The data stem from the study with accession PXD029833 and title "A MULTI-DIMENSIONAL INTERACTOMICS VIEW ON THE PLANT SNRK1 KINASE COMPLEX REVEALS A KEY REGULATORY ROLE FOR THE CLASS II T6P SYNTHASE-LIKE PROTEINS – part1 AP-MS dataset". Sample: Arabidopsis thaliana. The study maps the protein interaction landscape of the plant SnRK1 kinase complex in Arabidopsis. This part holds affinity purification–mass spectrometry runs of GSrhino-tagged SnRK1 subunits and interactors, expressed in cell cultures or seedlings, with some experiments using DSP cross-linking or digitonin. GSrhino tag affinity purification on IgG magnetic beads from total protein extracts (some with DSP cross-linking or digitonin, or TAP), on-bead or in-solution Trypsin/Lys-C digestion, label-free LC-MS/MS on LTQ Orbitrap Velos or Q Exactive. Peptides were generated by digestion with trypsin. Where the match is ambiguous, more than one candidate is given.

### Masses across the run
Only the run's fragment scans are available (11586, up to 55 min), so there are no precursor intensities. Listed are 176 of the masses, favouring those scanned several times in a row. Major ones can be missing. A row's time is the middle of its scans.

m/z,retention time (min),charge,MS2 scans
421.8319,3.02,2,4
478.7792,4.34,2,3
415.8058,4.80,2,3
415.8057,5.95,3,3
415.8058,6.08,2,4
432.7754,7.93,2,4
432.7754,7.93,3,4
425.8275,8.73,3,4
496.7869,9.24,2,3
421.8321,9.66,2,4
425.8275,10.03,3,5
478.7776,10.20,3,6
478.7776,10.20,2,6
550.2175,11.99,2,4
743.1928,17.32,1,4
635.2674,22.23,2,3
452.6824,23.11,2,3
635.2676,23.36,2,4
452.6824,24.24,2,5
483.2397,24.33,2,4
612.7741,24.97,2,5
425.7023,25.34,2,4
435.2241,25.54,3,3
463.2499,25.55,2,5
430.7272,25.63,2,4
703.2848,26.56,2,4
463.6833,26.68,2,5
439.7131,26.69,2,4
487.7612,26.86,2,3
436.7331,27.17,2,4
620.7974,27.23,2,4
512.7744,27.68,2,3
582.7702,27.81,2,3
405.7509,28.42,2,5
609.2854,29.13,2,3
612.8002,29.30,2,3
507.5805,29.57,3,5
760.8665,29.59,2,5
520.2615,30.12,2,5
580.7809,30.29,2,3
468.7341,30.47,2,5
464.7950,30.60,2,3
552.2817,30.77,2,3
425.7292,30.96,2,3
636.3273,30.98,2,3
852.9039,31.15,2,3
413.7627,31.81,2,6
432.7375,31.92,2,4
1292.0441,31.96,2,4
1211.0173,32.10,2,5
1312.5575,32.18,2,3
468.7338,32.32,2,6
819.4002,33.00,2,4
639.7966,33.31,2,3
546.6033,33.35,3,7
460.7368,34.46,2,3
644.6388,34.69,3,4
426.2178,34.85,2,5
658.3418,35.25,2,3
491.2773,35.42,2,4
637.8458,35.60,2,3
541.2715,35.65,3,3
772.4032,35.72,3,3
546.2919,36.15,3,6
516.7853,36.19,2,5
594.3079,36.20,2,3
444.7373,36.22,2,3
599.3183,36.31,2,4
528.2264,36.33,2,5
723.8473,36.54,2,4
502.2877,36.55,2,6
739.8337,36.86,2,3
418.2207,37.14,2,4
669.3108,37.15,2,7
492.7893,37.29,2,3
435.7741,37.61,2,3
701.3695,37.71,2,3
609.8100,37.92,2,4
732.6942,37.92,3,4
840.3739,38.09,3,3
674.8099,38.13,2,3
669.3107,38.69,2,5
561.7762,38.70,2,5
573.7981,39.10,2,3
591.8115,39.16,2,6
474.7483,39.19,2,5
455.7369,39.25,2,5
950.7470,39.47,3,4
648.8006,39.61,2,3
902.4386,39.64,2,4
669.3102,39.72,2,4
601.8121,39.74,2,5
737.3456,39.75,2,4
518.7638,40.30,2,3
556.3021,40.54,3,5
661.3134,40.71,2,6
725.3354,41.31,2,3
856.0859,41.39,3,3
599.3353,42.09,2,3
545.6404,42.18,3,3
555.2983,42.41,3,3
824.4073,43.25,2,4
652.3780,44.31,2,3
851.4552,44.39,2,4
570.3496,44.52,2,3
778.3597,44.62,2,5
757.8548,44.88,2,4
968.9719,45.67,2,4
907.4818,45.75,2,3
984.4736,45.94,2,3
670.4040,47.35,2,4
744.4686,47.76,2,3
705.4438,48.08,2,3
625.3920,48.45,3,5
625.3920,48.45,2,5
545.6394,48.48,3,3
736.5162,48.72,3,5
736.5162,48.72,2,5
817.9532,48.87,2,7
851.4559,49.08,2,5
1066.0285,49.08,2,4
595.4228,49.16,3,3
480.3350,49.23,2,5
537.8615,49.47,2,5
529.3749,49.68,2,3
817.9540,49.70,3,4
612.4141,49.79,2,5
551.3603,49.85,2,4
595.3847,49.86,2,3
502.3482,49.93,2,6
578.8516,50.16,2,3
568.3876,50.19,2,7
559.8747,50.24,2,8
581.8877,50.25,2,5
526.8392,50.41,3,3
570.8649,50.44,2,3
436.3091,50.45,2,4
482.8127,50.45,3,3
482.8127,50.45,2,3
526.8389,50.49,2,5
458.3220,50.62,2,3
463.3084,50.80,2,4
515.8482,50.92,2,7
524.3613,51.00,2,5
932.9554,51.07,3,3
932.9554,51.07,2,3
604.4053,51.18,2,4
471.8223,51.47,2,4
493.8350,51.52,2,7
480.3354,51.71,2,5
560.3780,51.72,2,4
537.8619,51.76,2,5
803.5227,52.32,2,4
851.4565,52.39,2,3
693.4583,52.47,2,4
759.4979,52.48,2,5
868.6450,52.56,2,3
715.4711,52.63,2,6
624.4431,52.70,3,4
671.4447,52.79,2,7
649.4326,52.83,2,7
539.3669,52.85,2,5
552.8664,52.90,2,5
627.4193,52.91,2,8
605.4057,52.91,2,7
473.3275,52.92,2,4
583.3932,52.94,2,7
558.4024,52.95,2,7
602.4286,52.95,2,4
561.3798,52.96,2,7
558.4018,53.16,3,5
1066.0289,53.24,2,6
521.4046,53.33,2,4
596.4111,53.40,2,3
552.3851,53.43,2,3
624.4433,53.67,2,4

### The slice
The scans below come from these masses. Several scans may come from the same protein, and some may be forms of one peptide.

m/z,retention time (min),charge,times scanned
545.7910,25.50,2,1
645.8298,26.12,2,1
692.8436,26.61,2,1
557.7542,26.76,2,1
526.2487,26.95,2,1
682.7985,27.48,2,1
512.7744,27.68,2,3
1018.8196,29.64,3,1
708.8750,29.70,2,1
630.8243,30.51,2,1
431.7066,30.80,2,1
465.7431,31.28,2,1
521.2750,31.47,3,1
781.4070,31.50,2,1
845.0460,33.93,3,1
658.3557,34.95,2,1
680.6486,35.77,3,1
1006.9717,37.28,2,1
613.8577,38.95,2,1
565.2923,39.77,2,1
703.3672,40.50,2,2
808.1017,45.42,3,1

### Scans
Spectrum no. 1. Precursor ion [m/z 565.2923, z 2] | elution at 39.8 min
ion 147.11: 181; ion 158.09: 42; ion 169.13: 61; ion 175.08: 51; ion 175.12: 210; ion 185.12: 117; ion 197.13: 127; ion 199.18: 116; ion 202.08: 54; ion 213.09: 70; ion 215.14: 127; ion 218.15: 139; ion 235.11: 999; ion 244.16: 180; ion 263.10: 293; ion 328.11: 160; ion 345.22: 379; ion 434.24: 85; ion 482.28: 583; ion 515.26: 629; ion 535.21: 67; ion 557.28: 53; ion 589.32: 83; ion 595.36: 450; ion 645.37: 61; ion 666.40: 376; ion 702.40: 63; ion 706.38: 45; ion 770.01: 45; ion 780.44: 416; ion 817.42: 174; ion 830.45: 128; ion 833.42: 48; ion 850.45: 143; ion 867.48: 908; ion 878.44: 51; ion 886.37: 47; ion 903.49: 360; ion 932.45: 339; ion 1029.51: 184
Best hit: DFSNALHGLR
Match confidence: 99%
Interpreted peaks: 235.11 -> a_2, 867.48 -> y_8, 482.28 -> y_4, 595.36 -> y_5, 780.44 -> y_7, 345.22 -> y_3, 666.40 -> y_6, 263.10 -> b_2, 175.12 -> y_1, 850.45 -> y_8-NH3, 434.24 -> y_8(2+), 535.21 -> b_5, 202.08 -> int. SN, 158.09 -> y_1-NH3

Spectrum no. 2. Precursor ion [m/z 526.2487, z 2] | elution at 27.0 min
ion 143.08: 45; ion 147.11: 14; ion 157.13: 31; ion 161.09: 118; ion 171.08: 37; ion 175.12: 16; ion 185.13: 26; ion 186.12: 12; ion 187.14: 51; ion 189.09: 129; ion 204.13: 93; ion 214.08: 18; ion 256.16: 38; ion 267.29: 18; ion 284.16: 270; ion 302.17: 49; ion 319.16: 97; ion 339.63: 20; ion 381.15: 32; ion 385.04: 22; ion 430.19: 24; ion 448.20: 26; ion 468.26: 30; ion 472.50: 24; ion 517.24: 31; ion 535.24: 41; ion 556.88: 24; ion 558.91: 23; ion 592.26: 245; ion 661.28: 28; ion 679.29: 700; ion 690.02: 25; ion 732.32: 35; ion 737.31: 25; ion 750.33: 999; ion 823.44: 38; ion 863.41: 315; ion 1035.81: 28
Best hit: STIASGSEDGK
Match confidence: 99%
Interpreted peaks: 750.33 -> y_8, 679.29 -> y_7, 863.41 -> y_9, 284.16 -> b_3-H2O, 592.26 -> y_6, 189.09 -> b_2, 161.09 -> a_2, 319.16 -> y_3, 204.13 -> y_2, 302.17 -> b_3, 535.24 -> y_5, 171.08 -> b_2-H2O, 732.32 -> y_8-H2O, 517.24 -> prec-H2O(2+), 157.13 -> int. IA-CO, 661.28 -> y_7-H2O, 448.20 -> y_4, 185.13 -> int. IA, 430.19 -> y_4-H2O, 147.11 -> y_1, 186.12 -> y_2-H2O

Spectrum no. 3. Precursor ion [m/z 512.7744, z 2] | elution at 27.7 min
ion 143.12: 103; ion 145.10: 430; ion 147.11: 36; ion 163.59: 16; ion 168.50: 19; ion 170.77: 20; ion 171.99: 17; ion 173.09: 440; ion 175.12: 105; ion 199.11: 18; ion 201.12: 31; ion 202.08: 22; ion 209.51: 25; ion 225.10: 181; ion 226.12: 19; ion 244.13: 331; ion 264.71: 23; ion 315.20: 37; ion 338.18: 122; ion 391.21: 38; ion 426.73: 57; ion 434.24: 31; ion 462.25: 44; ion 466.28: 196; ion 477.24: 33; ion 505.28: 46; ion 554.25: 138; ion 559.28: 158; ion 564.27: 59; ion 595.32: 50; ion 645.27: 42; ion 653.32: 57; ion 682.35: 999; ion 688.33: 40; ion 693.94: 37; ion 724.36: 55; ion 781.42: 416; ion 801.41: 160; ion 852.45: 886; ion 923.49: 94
Best hit: TAAVSEYRK
Match confidence: 95%
Interpreted peaks: 682.35 -> y_5, 852.45 -> y_7, 173.09 -> b_2, 145.10 -> a_2, 781.42 -> y_6, 244.13 -> b_3, 466.28 -> y_3, 559.28 -> b_6, 923.49 -> y_8, 426.73 -> y_7(2+), 595.32 -> y_4, 462.25 -> y_8(2+), 391.21 -> y_6(2+), 147.11 -> y_1, 226.12 -> b_3-H2O

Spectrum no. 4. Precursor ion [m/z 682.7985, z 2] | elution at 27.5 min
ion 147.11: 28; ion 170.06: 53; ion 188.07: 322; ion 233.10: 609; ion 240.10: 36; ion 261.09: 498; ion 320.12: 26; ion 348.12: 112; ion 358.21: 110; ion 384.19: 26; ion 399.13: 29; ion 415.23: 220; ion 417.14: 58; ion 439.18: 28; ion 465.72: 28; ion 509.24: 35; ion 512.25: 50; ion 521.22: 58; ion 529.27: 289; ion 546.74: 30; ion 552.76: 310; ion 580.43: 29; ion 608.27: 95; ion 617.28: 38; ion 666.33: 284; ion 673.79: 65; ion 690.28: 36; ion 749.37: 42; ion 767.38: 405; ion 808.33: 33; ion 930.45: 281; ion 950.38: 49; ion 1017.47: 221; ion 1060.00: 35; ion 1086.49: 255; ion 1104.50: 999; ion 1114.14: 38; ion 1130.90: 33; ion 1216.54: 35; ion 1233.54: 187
Best hit: MESSYTHNGPNK
Match confidence: 99%
Interpreted peaks: 1104.50 -> y_10, 233.10 -> a_2, 261.09 -> b_2, 767.38 -> y_7, 552.76 -> y_10(2+), 529.27 -> y_5, 666.33 -> y_6, 930.45 -> y_8, 1086.49 -> y_10-H2O, 1017.47 -> y_9, 415.23 -> y_4, 1233.54 -> y_11, 348.12 -> b_3, 358.21 -> y_3, 608.27 -> y_11-H2O(2+), 673.79 -> prec-H2O(2+), 417.14 -> b_4-H2O, 512.25 -> y_5-NH3, 950.38 -> b_8, 749.37 -> y_7-H2O, 617.28 -> y_11(2+), 509.24 -> y_9(2+), 1216.54 -> y_11-NH3, 439.18 -> int. SSYT, 465.72 -> y_8(2+), 147.11 -> y_1, 320.12 -> a_3, 384.19 -> y_7(2+)

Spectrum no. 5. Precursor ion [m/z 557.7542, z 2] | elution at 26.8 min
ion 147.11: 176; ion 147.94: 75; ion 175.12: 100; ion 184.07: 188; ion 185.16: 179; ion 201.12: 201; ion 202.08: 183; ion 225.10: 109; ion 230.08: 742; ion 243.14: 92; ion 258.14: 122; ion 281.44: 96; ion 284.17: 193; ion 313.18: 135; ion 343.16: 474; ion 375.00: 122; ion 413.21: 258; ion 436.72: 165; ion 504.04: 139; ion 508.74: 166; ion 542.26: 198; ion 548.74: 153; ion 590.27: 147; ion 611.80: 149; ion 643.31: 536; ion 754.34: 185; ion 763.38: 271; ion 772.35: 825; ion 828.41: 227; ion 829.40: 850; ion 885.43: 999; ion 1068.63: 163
Best hit: NDLETEHEK
Match confidence: 99%
Interpreted peaks: 885.43 -> y_7, 772.35 -> y_6, 230.08 -> b_2, 643.31 -> y_5, 343.16 -> b_3, 413.21 -> y_3, 542.26 -> y_4, 754.34 -> y_6-H2O, 202.08 -> a_2, 147.11 -> y_1, 258.14 -> y_2-H2O, 243.14 -> int. LE

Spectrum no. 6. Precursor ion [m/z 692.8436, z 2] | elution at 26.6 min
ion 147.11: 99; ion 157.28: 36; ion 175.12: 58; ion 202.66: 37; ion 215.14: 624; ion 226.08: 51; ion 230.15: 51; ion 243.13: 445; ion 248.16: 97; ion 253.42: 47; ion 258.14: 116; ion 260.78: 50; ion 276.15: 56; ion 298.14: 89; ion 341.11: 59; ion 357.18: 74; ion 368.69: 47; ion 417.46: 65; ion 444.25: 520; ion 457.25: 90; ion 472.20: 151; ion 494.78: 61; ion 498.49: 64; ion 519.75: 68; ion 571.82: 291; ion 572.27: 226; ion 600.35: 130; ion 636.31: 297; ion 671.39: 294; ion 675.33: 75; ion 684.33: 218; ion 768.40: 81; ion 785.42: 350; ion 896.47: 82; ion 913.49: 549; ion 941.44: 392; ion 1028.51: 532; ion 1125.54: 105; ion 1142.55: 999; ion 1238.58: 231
Best hit: LENDQNARPAEK
Match confidence: 99%
Interpreted peaks: 1142.55 -> y_10, 215.14 -> a_2, 913.49 -> y_8, 1028.51 -> y_9, 444.25 -> y_4, 243.13 -> b_2, 941.44 -> b_8, 785.42 -> y_7, 636.31 -> y_11(2+), 671.39 -> y_6, 1238.58 -> b_11, 684.33 -> prec-NH3(2+), 472.20 -> b_4, 600.35 -> y_5, 258.14 -> y_2-H2O, 1125.54 -> y_10-NH3, 147.11 -> y_1, 457.25 -> y_8(2+), 298.14 -> int. PAE, 768.40 -> y_7-NH3, 357.18 -> b_3, 519.75 -> b_9(2+), 276.15 -> y_2

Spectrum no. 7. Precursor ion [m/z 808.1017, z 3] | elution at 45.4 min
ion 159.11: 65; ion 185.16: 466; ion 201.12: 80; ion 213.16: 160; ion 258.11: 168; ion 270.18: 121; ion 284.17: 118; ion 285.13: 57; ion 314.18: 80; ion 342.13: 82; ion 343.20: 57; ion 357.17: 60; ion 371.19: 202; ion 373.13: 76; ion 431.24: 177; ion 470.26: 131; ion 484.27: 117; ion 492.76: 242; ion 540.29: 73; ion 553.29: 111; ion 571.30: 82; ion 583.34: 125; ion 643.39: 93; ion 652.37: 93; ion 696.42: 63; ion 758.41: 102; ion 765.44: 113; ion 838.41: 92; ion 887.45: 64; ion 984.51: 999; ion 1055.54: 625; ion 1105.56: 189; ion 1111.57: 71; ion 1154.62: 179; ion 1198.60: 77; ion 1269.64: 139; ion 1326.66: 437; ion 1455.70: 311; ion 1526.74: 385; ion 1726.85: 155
Best hit: VIGAEILSLAEGDVAPEDLVFHK
Match confidence: 99%
Interpreted peaks: 984.51 -> y_8, 1055.54 -> y_9, 185.16 -> a_2, 1326.66 -> y_12, 1526.74 -> y_14, 1455.70 -> y_13, 492.76 -> y_8(2+), 371.19 -> int. IGAE, 1105.56 -> y_21(2+), 1154.62 -> y_10, 431.24 -> y_3, 258.11 -> int. GAE, 213.16 -> b_2, 1726.85 -> y_16, 1269.64 -> y_11, 470.26 -> b_5, 583.34 -> b_6, 270.18 -> b_3, 284.17 -> y_2, 765.44 -> b_8-H2O, 758.41 -> y_6, 643.39 -> y_5, 342.13 -> int. PED, 201.12 -> int. LS, 373.13 -> int. AEGD, 887.45 -> y_7, 696.42 -> b_7, 285.13 -> int. FH

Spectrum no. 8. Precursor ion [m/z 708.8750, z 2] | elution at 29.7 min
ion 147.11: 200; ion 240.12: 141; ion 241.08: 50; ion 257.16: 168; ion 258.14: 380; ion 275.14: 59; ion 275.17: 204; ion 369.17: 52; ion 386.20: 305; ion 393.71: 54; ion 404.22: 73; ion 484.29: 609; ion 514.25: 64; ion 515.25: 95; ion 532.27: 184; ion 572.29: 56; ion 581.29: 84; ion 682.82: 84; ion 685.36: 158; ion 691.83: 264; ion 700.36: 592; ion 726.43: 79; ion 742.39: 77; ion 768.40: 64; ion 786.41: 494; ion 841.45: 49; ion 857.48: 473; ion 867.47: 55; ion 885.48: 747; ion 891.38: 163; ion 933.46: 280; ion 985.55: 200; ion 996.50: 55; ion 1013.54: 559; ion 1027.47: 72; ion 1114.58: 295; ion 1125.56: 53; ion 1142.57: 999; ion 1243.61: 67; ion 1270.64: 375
Best hit: RVLDSNTVQEQK
Match confidence: 99%
Interpreted peaks: 1142.57 -> b_10, 885.48 -> b_8, 484.29 -> b_4, 700.36 -> prec-NH3(2+), 1013.54 -> b_9, 786.41 -> b_7, 857.48 -> a_8, 258.14 -> y_2-NH3, 1270.64 -> b_11, 386.20 -> y_3-H2O, 1114.58 -> a_10, 933.46 -> y_8, 275.17 -> y_2, 147.11 -> y_1, 532.27 -> y_4, 257.16 -> y_2-H2O, 685.36 -> b_6, 515.25 -> y_4-NH3, 581.29 -> y_10(2+), 404.22 -> y_3, 1243.61 -> y_11-NH3, 768.40 -> b_7-H2O, 867.47 -> b_8-H2O, 393.71 -> b_7(2+), 1125.56 -> b_10-NH3

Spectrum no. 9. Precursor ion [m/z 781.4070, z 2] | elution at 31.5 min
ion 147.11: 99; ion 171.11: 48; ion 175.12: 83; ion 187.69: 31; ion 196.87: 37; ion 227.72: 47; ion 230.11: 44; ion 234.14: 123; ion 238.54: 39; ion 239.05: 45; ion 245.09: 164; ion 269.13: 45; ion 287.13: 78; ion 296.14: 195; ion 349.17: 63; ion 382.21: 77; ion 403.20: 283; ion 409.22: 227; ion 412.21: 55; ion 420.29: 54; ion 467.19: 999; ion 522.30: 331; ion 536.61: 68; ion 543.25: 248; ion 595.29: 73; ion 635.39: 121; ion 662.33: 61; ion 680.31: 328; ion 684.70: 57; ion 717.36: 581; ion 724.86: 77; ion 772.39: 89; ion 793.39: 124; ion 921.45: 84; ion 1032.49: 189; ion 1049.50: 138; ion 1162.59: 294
Best hit: LGTQLQQLHGHDSK
Match confidence: 99%
Interpreted peaks: 680.31 -> y_6, 1162.59 -> y_10, 543.25 -> y_5, 1032.49 -> y_9-NH3, 1049.50 -> y_9, 793.39 -> y_7, 234.14 -> y_2, 147.11 -> y_1, 772.39 -> prec-H2O(2+), 921.45 -> y_8, 287.13 -> int. GTQ, 724.86 -> y_13(2+), 382.21 -> b_4-H2O, 349.17 -> y_3, 171.11 -> b_2, 269.13 -> int. GTQ-H2O

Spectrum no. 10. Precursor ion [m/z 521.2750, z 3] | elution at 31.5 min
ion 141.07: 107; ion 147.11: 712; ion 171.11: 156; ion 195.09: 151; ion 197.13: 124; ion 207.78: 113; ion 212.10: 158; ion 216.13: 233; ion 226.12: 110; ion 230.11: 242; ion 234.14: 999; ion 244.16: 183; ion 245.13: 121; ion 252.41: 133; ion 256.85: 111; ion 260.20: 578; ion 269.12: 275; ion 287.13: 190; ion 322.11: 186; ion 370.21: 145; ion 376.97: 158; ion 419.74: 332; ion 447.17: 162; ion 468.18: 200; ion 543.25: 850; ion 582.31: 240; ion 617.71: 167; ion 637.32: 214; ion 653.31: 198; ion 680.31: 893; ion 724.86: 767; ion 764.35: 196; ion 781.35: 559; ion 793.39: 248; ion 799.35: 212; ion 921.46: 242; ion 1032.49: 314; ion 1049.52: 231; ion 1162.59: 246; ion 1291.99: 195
Same neutral mass as scan 9, at another charge and at about the same time. The peaks in common include scan 9's b_2, y_1, y_2, y_5, y_6, y_7, y_10 and y_13(2+).
Best hit: LGTQLQQLHGHDSK
Match confidence: 99%
Interpreted peaks: 234.14 -> y_2, 680.31 -> y_6, 543.25 -> y_5, 724.86 -> y_13(2+), 147.11 -> y_1, 1032.49 -> y_9-NH3, 269.12 -> int. GTQ-H2O, 793.39 -> y_7, 1162.59 -> y_10, 230.11 -> int. TQ, 216.13 -> y_2-H2O, 637.32 -> y_11-NH3(2+), 287.13 -> int. GTQ, 244.16 -> a_3, 447.17 -> int. HGHD, 212.10 -> int. TQ-H2O, 171.11 -> b_2, 195.09 -> int. HG, 370.21 -> int. QLQ

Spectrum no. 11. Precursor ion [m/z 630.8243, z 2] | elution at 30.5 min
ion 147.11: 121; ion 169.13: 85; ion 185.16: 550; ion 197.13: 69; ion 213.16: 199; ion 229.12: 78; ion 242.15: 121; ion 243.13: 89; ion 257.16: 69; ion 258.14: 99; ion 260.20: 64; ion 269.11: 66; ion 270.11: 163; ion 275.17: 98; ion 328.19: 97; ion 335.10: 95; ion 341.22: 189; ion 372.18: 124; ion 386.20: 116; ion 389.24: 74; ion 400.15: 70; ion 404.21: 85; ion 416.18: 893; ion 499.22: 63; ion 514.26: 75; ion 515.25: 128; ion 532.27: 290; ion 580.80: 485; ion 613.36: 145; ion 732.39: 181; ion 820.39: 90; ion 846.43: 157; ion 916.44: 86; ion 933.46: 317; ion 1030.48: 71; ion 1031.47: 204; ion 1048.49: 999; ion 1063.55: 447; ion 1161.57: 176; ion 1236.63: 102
Against scan 8, this peptide measures about 156.10 Da lighter. Recurring here: that scan's y_1, y_2, y_3, y_4 and y_8. Shifted by that mass: that scan's b_4 to 328.19 (b_3 here).
Best hit: VLDSNTVQEQK
Match confidence: 99%
Interpreted peaks: 1048.49 -> y_9, 185.16 -> a_2, 933.46 -> y_8, 532.27 -> y_4, 1031.47 -> y_9-NH3, 213.16 -> b_2, 732.39 -> y_6, 1161.57 -> y_10, 846.43 -> y_7, 515.25 -> y_4-NH3, 147.11 -> y_1, 386.20 -> y_3-H2O, 258.14 -> y_2-NH3, 275.17 -> y_2, 328.19 -> b_3, 916.44 -> y_8-NH3, 404.21 -> y_3, 229.12 -> int. LD, 514.26 -> y_4-H2O, 1030.48 -> y_9-H2O, 257.16 -> y_2-H2O

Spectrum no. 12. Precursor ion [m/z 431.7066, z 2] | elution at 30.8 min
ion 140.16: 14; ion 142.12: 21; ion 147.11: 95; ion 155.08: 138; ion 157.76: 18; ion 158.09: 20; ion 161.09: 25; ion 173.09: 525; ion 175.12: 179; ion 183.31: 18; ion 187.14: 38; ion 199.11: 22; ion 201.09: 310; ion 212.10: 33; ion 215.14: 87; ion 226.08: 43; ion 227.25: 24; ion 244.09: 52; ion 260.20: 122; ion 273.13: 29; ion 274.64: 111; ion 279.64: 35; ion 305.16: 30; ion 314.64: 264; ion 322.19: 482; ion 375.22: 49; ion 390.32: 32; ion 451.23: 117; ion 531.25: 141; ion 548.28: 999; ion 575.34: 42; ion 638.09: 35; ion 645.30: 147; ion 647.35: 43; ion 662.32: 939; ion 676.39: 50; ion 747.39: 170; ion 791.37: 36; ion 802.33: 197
Best hit: AENPEFR
Match confidence: 99%
Interpreted peaks: 548.28 -> y_4, 662.32 -> y_5, 173.09 -> a_2, 322.19 -> y_2, 201.09 -> b_2, 175.12 -> y_1, 531.25 -> y_4-NH3, 451.23 -> y_3, 274.64 -> y_4(2+), 244.09 -> int. EN, 226.08 -> int. EN-H2O, 791.37 -> y_6, 212.10 -> int. NP, 305.16 -> y_2-NH3, 158.09 -> y_1-NH3

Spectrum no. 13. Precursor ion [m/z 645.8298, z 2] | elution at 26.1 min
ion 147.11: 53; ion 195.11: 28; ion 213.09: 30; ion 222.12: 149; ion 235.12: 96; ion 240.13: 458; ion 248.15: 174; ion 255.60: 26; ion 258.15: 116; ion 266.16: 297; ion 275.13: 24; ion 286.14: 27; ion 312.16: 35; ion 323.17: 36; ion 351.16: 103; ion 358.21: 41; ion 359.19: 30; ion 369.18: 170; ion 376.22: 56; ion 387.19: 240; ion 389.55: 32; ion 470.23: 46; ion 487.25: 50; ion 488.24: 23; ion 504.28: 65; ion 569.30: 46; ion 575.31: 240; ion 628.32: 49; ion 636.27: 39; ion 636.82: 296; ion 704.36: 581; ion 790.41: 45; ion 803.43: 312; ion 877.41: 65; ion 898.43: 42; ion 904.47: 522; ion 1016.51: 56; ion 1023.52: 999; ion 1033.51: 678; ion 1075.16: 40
Best hit: EKETVEAQQTK
Match confidence: 99%
Interpreted peaks: 1033.51 -> y_9, 704.36 -> y_6, 904.47 -> y_8, 240.13 -> b_2-H2O, 803.43 -> y_7, 636.82 -> prec-H2O(2+), 575.31 -> y_5, 387.19 -> b_3, 369.18 -> b_3-H2O, 258.15 -> b_2, 504.28 -> y_4, 1016.51 -> y_9-NH3, 376.22 -> y_3, 147.11 -> y_1, 487.25 -> y_4-NH3, 470.23 -> b_4-H2O, 569.30 -> b_5-H2O, 898.43 -> b_8-NH3, 358.21 -> y_3-H2O, 359.19 -> a_3, 488.24 -> b_4

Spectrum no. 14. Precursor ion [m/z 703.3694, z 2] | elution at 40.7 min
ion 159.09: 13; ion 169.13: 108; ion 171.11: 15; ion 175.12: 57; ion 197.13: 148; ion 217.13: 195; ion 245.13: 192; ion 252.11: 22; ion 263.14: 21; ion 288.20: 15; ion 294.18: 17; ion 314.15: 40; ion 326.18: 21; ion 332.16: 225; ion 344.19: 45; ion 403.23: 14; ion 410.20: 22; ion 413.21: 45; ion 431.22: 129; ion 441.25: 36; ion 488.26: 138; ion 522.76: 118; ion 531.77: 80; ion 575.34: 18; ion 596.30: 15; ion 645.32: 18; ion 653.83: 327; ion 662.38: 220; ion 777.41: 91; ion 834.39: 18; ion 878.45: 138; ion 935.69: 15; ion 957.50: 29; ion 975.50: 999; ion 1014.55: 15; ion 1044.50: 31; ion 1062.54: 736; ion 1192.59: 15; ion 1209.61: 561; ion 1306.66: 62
Best hit: VPFSPTDSSTVLR
Match confidence: 99%
Interpreted peaks: 975.50 -> y_9, 1062.54 -> y_10, 1209.61 -> y_11, 653.83 -> y_12(2+), 332.16 -> int. PFS, 662.38 -> y_6, 217.13 -> int. PF-CO, 245.13 -> int. PF, 197.13 -> b_2, 878.45 -> y_8, 488.26 -> y_9(2+), 431.22 -> b_4, 522.76 -> y_10-H2O(2+), 169.13 -> a_2, 777.41 -> y_7, 531.77 -> y_10(2+), 1306.66 -> y_12, 175.12 -> y_1, 413.21 -> b_4-H2O, 344.19 -> b_3, 314.15 -> int. PFS-H2O, 957.50 -> y_9-H2O, 326.18 -> b_3-H2O, 575.34 -> y_5, 645.32 -> y_12-NH3(2+), 1192.59 -> y_11-NH3, 596.30 -> y_11-H2O(2+), 288.20 -> y_2, 403.23 -> a_4

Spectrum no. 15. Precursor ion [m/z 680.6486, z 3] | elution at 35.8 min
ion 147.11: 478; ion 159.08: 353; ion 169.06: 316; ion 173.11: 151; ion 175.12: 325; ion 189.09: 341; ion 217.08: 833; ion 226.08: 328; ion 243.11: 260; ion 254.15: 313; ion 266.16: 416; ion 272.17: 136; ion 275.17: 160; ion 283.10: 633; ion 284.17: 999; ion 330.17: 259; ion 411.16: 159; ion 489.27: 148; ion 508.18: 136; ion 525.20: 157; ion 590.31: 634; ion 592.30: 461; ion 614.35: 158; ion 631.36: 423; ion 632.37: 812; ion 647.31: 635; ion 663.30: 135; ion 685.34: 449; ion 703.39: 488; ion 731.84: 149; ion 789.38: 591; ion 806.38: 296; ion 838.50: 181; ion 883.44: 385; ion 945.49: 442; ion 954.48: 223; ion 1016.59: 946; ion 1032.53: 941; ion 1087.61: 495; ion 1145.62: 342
Best hit: EGNQNQWTQAHVFTDHK
Match confidence: 99%
Interpreted peaks: 284.17 -> y_2, 647.31 -> y_5, 283.10 -> b_3-H2O, 147.11 -> y_1, 592.30 -> y_10(2+), 685.34 -> y_11(2+), 266.16 -> y_2-H2O, 883.44 -> y_7, 159.08 -> a_2, 169.06 -> b_2-H2O, 806.38 -> y_13(2+), 954.48 -> y_8, 411.16 -> b_4-H2O, 525.20 -> b_5-H2O

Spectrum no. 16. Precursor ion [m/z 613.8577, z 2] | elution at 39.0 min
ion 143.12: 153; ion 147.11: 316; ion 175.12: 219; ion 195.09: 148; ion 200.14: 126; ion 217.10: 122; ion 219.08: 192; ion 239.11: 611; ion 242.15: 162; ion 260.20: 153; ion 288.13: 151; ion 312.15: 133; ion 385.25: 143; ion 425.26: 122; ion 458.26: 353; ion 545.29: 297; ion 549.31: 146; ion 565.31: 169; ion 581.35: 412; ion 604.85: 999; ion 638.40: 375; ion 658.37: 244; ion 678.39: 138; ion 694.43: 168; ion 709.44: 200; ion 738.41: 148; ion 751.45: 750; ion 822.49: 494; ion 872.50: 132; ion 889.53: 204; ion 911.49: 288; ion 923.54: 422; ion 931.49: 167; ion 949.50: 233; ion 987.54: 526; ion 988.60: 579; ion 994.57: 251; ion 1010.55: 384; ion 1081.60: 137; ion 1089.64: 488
Best hit: HTVNLLTSTIK
Match confidence: 99%
Interpreted peaks: 604.85 -> prec-H2O(2+), 239.11 -> b_2, 988.60 -> y_9, 1089.64 -> y_10, 147.11 -> y_1, 889.53 -> y_8, 565.31 -> b_5, 260.20 -> y_2, 678.39 -> b_6, 872.50 -> y_8-NH3

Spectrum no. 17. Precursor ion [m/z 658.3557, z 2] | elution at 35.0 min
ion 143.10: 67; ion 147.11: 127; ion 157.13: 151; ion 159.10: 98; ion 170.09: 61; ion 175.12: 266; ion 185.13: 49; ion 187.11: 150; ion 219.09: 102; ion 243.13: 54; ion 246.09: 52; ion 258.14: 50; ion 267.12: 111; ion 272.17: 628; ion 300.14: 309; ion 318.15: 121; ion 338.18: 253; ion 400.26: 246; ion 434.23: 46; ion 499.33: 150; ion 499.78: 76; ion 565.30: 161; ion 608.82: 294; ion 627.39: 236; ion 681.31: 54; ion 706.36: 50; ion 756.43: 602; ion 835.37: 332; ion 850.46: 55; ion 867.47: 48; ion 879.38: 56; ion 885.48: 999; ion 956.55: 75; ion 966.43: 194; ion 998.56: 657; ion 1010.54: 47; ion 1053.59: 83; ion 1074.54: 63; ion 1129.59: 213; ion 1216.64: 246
Best hit: VSMLEEQVKPR
Match confidence: 99%
Interpreted peaks: 885.48 -> y_7, 998.56 -> y_8, 272.17 -> y_2, 756.43 -> y_6, 300.14 -> b_3-H2O, 608.82 -> y_10(2+), 175.12 -> y_1, 400.26 -> y_3, 1216.64 -> y_10, 627.39 -> y_5, 1129.59 -> y_9, 565.30 -> y_9(2+), 187.11 -> b_2, 499.33 -> y_4, 318.15 -> b_3, 499.78 -> y_8(2+), 243.13 -> int. LE, 867.47 -> y_7-H2O, 434.23 -> y_7-H2O(2+)

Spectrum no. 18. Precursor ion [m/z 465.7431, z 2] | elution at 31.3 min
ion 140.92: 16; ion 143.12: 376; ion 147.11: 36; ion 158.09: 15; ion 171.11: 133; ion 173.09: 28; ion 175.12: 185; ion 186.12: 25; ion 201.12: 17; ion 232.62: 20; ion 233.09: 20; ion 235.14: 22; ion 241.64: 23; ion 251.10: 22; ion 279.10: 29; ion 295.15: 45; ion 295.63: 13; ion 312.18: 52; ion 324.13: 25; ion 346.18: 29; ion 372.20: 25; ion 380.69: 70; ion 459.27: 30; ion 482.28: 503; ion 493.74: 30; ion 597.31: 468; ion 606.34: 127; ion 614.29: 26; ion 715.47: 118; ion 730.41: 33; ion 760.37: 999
Best hit: AVYDGIHR
Match confidence: 99%
Interpreted peaks: 760.37 -> y_6, 482.28 -> y_4, 597.31 -> y_5, 143.12 -> a_2, 175.12 -> y_1, 171.11 -> b_2, 380.69 -> y_6(2+), 312.18 -> y_2, 295.15 -> y_2-NH3, 279.10 -> int. YD, 241.64 -> y_4(2+), 251.10 -> int. YD-CO, 158.09 -> y_1-NH3

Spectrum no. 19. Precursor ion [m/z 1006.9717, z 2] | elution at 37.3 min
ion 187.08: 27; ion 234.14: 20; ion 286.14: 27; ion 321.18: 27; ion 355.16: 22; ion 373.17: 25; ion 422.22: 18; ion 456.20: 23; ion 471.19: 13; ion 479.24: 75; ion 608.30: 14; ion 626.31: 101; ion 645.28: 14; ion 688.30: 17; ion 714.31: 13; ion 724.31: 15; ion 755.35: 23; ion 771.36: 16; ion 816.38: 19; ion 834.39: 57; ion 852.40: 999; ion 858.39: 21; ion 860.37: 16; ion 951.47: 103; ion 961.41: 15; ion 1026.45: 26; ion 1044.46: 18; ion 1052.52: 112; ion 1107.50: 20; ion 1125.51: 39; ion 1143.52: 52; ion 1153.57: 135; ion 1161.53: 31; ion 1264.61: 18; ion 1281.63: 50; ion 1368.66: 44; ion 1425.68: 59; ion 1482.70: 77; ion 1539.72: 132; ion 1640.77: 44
Best hit: ADVSTGGGSQTTVPEFGTSSK
Match confidence: 99%
Interpreted peaks: 852.40 -> y_8, 1153.57 -> y_11, 1539.72 -> y_16, 1052.52 -> y_10, 951.47 -> y_9, 626.31 -> y_6, 1482.70 -> y_15, 479.24 -> y_5, 1425.68 -> y_14, 834.39 -> y_8-H2O, 1143.52 -> b_13-H2O, 1281.63 -> y_12, 1368.66 -> y_13, 1640.77 -> y_17, 1161.53 -> b_13, 321.18 -> y_3, 286.14 -> b_3, 373.17 -> b_4, 755.35 -> y_7, 456.20 -> b_5-H2O, 355.16 -> b_4-H2O, 234.14 -> y_2, 1264.61 -> y_12-NH3, 1044.46 -> b_12-H2O, 422.22 -> y_4, 860.37 -> b_10, 961.41 -> b_11, 645.28 -> b_8, 608.30 -> y_6-H2O, 714.31 -> b_9-H2O

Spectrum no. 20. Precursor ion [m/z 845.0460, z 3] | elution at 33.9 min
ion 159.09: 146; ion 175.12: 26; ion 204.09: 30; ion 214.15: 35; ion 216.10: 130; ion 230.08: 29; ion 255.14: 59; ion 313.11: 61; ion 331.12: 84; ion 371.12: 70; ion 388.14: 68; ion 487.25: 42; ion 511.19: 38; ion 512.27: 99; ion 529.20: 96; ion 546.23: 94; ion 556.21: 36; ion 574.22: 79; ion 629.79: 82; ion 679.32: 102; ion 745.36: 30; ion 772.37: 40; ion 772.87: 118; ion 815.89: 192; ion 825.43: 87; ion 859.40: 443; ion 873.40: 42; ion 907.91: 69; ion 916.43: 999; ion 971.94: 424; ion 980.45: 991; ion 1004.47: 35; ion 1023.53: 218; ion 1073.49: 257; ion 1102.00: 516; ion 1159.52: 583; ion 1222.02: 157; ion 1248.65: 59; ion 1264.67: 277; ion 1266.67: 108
Best hit: TNDGWQNSSSVVNRDEQESQPR
Match confidence: 99%
Interpreted peaks: 916.43 -> y_16(2+), 980.45 -> y_17(2+), 1159.52 -> y_20(2+), 1102.00 -> y_19(2+), 859.40 -> y_15(2+), 971.94 -> y_17-NH3(2+), 1073.49 -> y_18(2+), 815.89 -> y_14(2+), 159.09 -> W immonium, 216.10 -> b_2, 679.32 -> y_11(2+), 546.23 -> a_5, 331.12 -> b_3, 629.79 -> y_10(2+), 574.22 -> b_5, 371.12 -> b_4-NH3, 907.91 -> y_16-NH3(2+), 388.14 -> b_4, 313.11 -> b_3-H2O, 255.14 -> y_2-NH3, 487.25 -> y_4, 873.40 -> y_7, 772.37 -> y_13(2+), 556.21 -> b_5-H2O, 230.08 -> int. ND, 175.12 -> y_1

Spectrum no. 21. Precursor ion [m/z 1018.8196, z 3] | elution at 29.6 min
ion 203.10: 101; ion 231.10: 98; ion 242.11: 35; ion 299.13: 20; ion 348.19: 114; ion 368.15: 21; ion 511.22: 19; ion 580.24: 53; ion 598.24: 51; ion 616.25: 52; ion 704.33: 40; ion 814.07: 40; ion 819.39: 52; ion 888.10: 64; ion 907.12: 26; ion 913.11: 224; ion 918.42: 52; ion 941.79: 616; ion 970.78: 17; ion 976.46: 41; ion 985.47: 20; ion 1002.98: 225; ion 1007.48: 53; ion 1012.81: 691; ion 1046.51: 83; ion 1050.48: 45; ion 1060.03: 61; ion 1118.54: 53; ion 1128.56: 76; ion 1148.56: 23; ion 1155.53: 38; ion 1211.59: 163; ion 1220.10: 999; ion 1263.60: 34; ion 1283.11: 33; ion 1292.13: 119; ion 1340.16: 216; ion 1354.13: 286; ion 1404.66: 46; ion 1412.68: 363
Best hit: TESGPGSPSHLSNRPSSGGSVTRPSTADSNK
Match confidence: 90%
Interpreted peaks: 1220.10 -> y_24(2+), 1012.81 -> prec-H2O(3+), 1412.68 -> y_29(2+), 1354.13 -> b_28(2+), 1002.98 -> y_20(2+), 913.11 -> y_28(3+), 1211.59 -> y_24-NH3(2+), 1292.13 -> y_26(2+), 348.19 -> y_3, 203.10 -> a_2, 231.10 -> b_2, 1118.54 -> b_23(2+), 616.25 -> b_7, 819.39 -> y_8, 598.24 -> b_7-H2O, 1050.48 -> b_11, 704.33 -> b_14(2+), 242.11 -> int. SGP, 1263.60 -> y_25(2+), 1283.11 -> y_26-H2O(2+), 299.13 -> int. SGPG, 511.22 -> b_6-H2O

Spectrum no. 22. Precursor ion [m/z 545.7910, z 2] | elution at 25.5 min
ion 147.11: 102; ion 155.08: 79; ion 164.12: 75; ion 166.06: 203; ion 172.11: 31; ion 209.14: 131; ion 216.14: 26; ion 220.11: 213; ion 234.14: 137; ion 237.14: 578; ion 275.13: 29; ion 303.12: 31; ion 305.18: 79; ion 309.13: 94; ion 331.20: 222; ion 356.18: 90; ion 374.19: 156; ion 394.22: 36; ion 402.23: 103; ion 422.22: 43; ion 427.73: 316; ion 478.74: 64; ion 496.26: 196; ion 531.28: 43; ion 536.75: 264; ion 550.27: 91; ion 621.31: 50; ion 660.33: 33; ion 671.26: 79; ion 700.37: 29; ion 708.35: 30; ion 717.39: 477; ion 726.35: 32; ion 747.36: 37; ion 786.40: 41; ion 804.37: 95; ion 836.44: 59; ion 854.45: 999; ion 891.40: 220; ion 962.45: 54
Best hit: VHHGNIQASK
Match confidence: 99%
Interpreted peaks: 854.45 -> y_8, 237.14 -> b_2, 717.39 -> y_7, 427.73 -> y_8(2+), 496.26 -> y_9(2+), 374.19 -> b_3, 234.14 -> y_2, 209.14 -> a_2, 147.11 -> y_1, 309.13 -> int. HGN, 356.18 -> b_3-H2O, 305.18 -> y_3, 836.44 -> y_8-H2O, 422.22 -> int. HGNI, 786.40 -> b_7, 275.13 -> int. HH, 700.37 -> y_7-NH3, 216.14 -> y_2-H2O
Probable second peptide in the scan: QASGSEEAPSK, charge 2, m/z 545.75; its peaks: 331.20 -> y_3, 402.23 -> y_4, 531.28 -> y_5, 804.37 -> y_8, 891.40 -> y_9, 962.45 -> y_10

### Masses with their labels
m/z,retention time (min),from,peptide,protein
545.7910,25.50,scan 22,VHHGNIQASK,CCT3
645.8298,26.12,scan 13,EKETVEAQQTK,SMC3
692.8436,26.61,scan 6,LENDQNARPAEK,MTA
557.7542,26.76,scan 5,NDLETEHEK,NUA
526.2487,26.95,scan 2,STIASGSEDGK,SEC13A
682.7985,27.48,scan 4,MESSYTHNGPNK,Endonuclease or glycosyl hydrolase (A0A654FJZ8)
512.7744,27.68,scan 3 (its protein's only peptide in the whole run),TAAVSEYRK,RPT4A (rests on one peptide)
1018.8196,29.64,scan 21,TESGPGSPSHLSNRPSSGGSVTRPSTADSNK,MOS1
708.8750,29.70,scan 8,RVLDSNTVQEQK,SMC3
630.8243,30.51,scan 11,VLDSNTVQEQK,SMC3
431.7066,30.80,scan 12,AENPEFR,PAA1
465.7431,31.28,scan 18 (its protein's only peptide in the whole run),AVYDGIHR,At3g48250 (rests on one peptide)
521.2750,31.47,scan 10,LGTQLQQLHGHDSK,MTA
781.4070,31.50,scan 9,LGTQLQQLHGHDSK,MTA
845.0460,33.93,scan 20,TNDGWQNSSSVVNRDEQESQPR,MOS1
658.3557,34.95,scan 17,VSMLEEQVKPR,At3g57940
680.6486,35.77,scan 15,EGNQNQWTQAHVFTDHK,SEC13A
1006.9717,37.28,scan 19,ADVSTGGGSQTTVPEFGTSSK,MOS1
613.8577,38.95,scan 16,HTVNLLTSTIK,AGD3 (or a close relative)
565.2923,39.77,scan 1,DFSNALHGLR,Endonuclease or glycosyl hydrolase (A0A654FJZ8)
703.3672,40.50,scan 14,VPFSPTDSSTVLR,MTA
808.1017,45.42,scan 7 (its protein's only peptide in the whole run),VIGAEILSLAEGDVAPEDLVFHK,SWA2 (rests on one peptide)

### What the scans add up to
- Scans 1 and 4: 2 peptides of Endonuclease or glycosyl hydrolase (AN1_LOCUS16600, A0A654FJZ8). These scans cover residues 133-142 and 422-433 of its 673 residues.
- Scans 2 and 15: 2 peptides of Protein transport protein SEC13 homolog A (SEC13A, Q9SRI1). These scans cover residues 87-103 and 227-237 of its 302 residues.
- Scans 6, 9, 10 and 14: 3 peptides of N(6)-adenosine-methyltransferase MT-A70-like (MTA, O82486). These scans cover residues 85-98, 134-146 and 148-159 of its 685 residues.
- Scans 8, 11 and 13: 3 peptides of Structural maintenance of chromosomes protein 3 (SMC3, Q56YN8). These scans cover residues 287-297 and 404-415 of its 1204 residues.
- Scans 19, 20 and 21: 3 peptides of Protein MODIFIER OF SNC1 1 (MOS1, Q9SB63). These scans cover residues 75-105, 520-541 and 974-994 of its 1412 residues.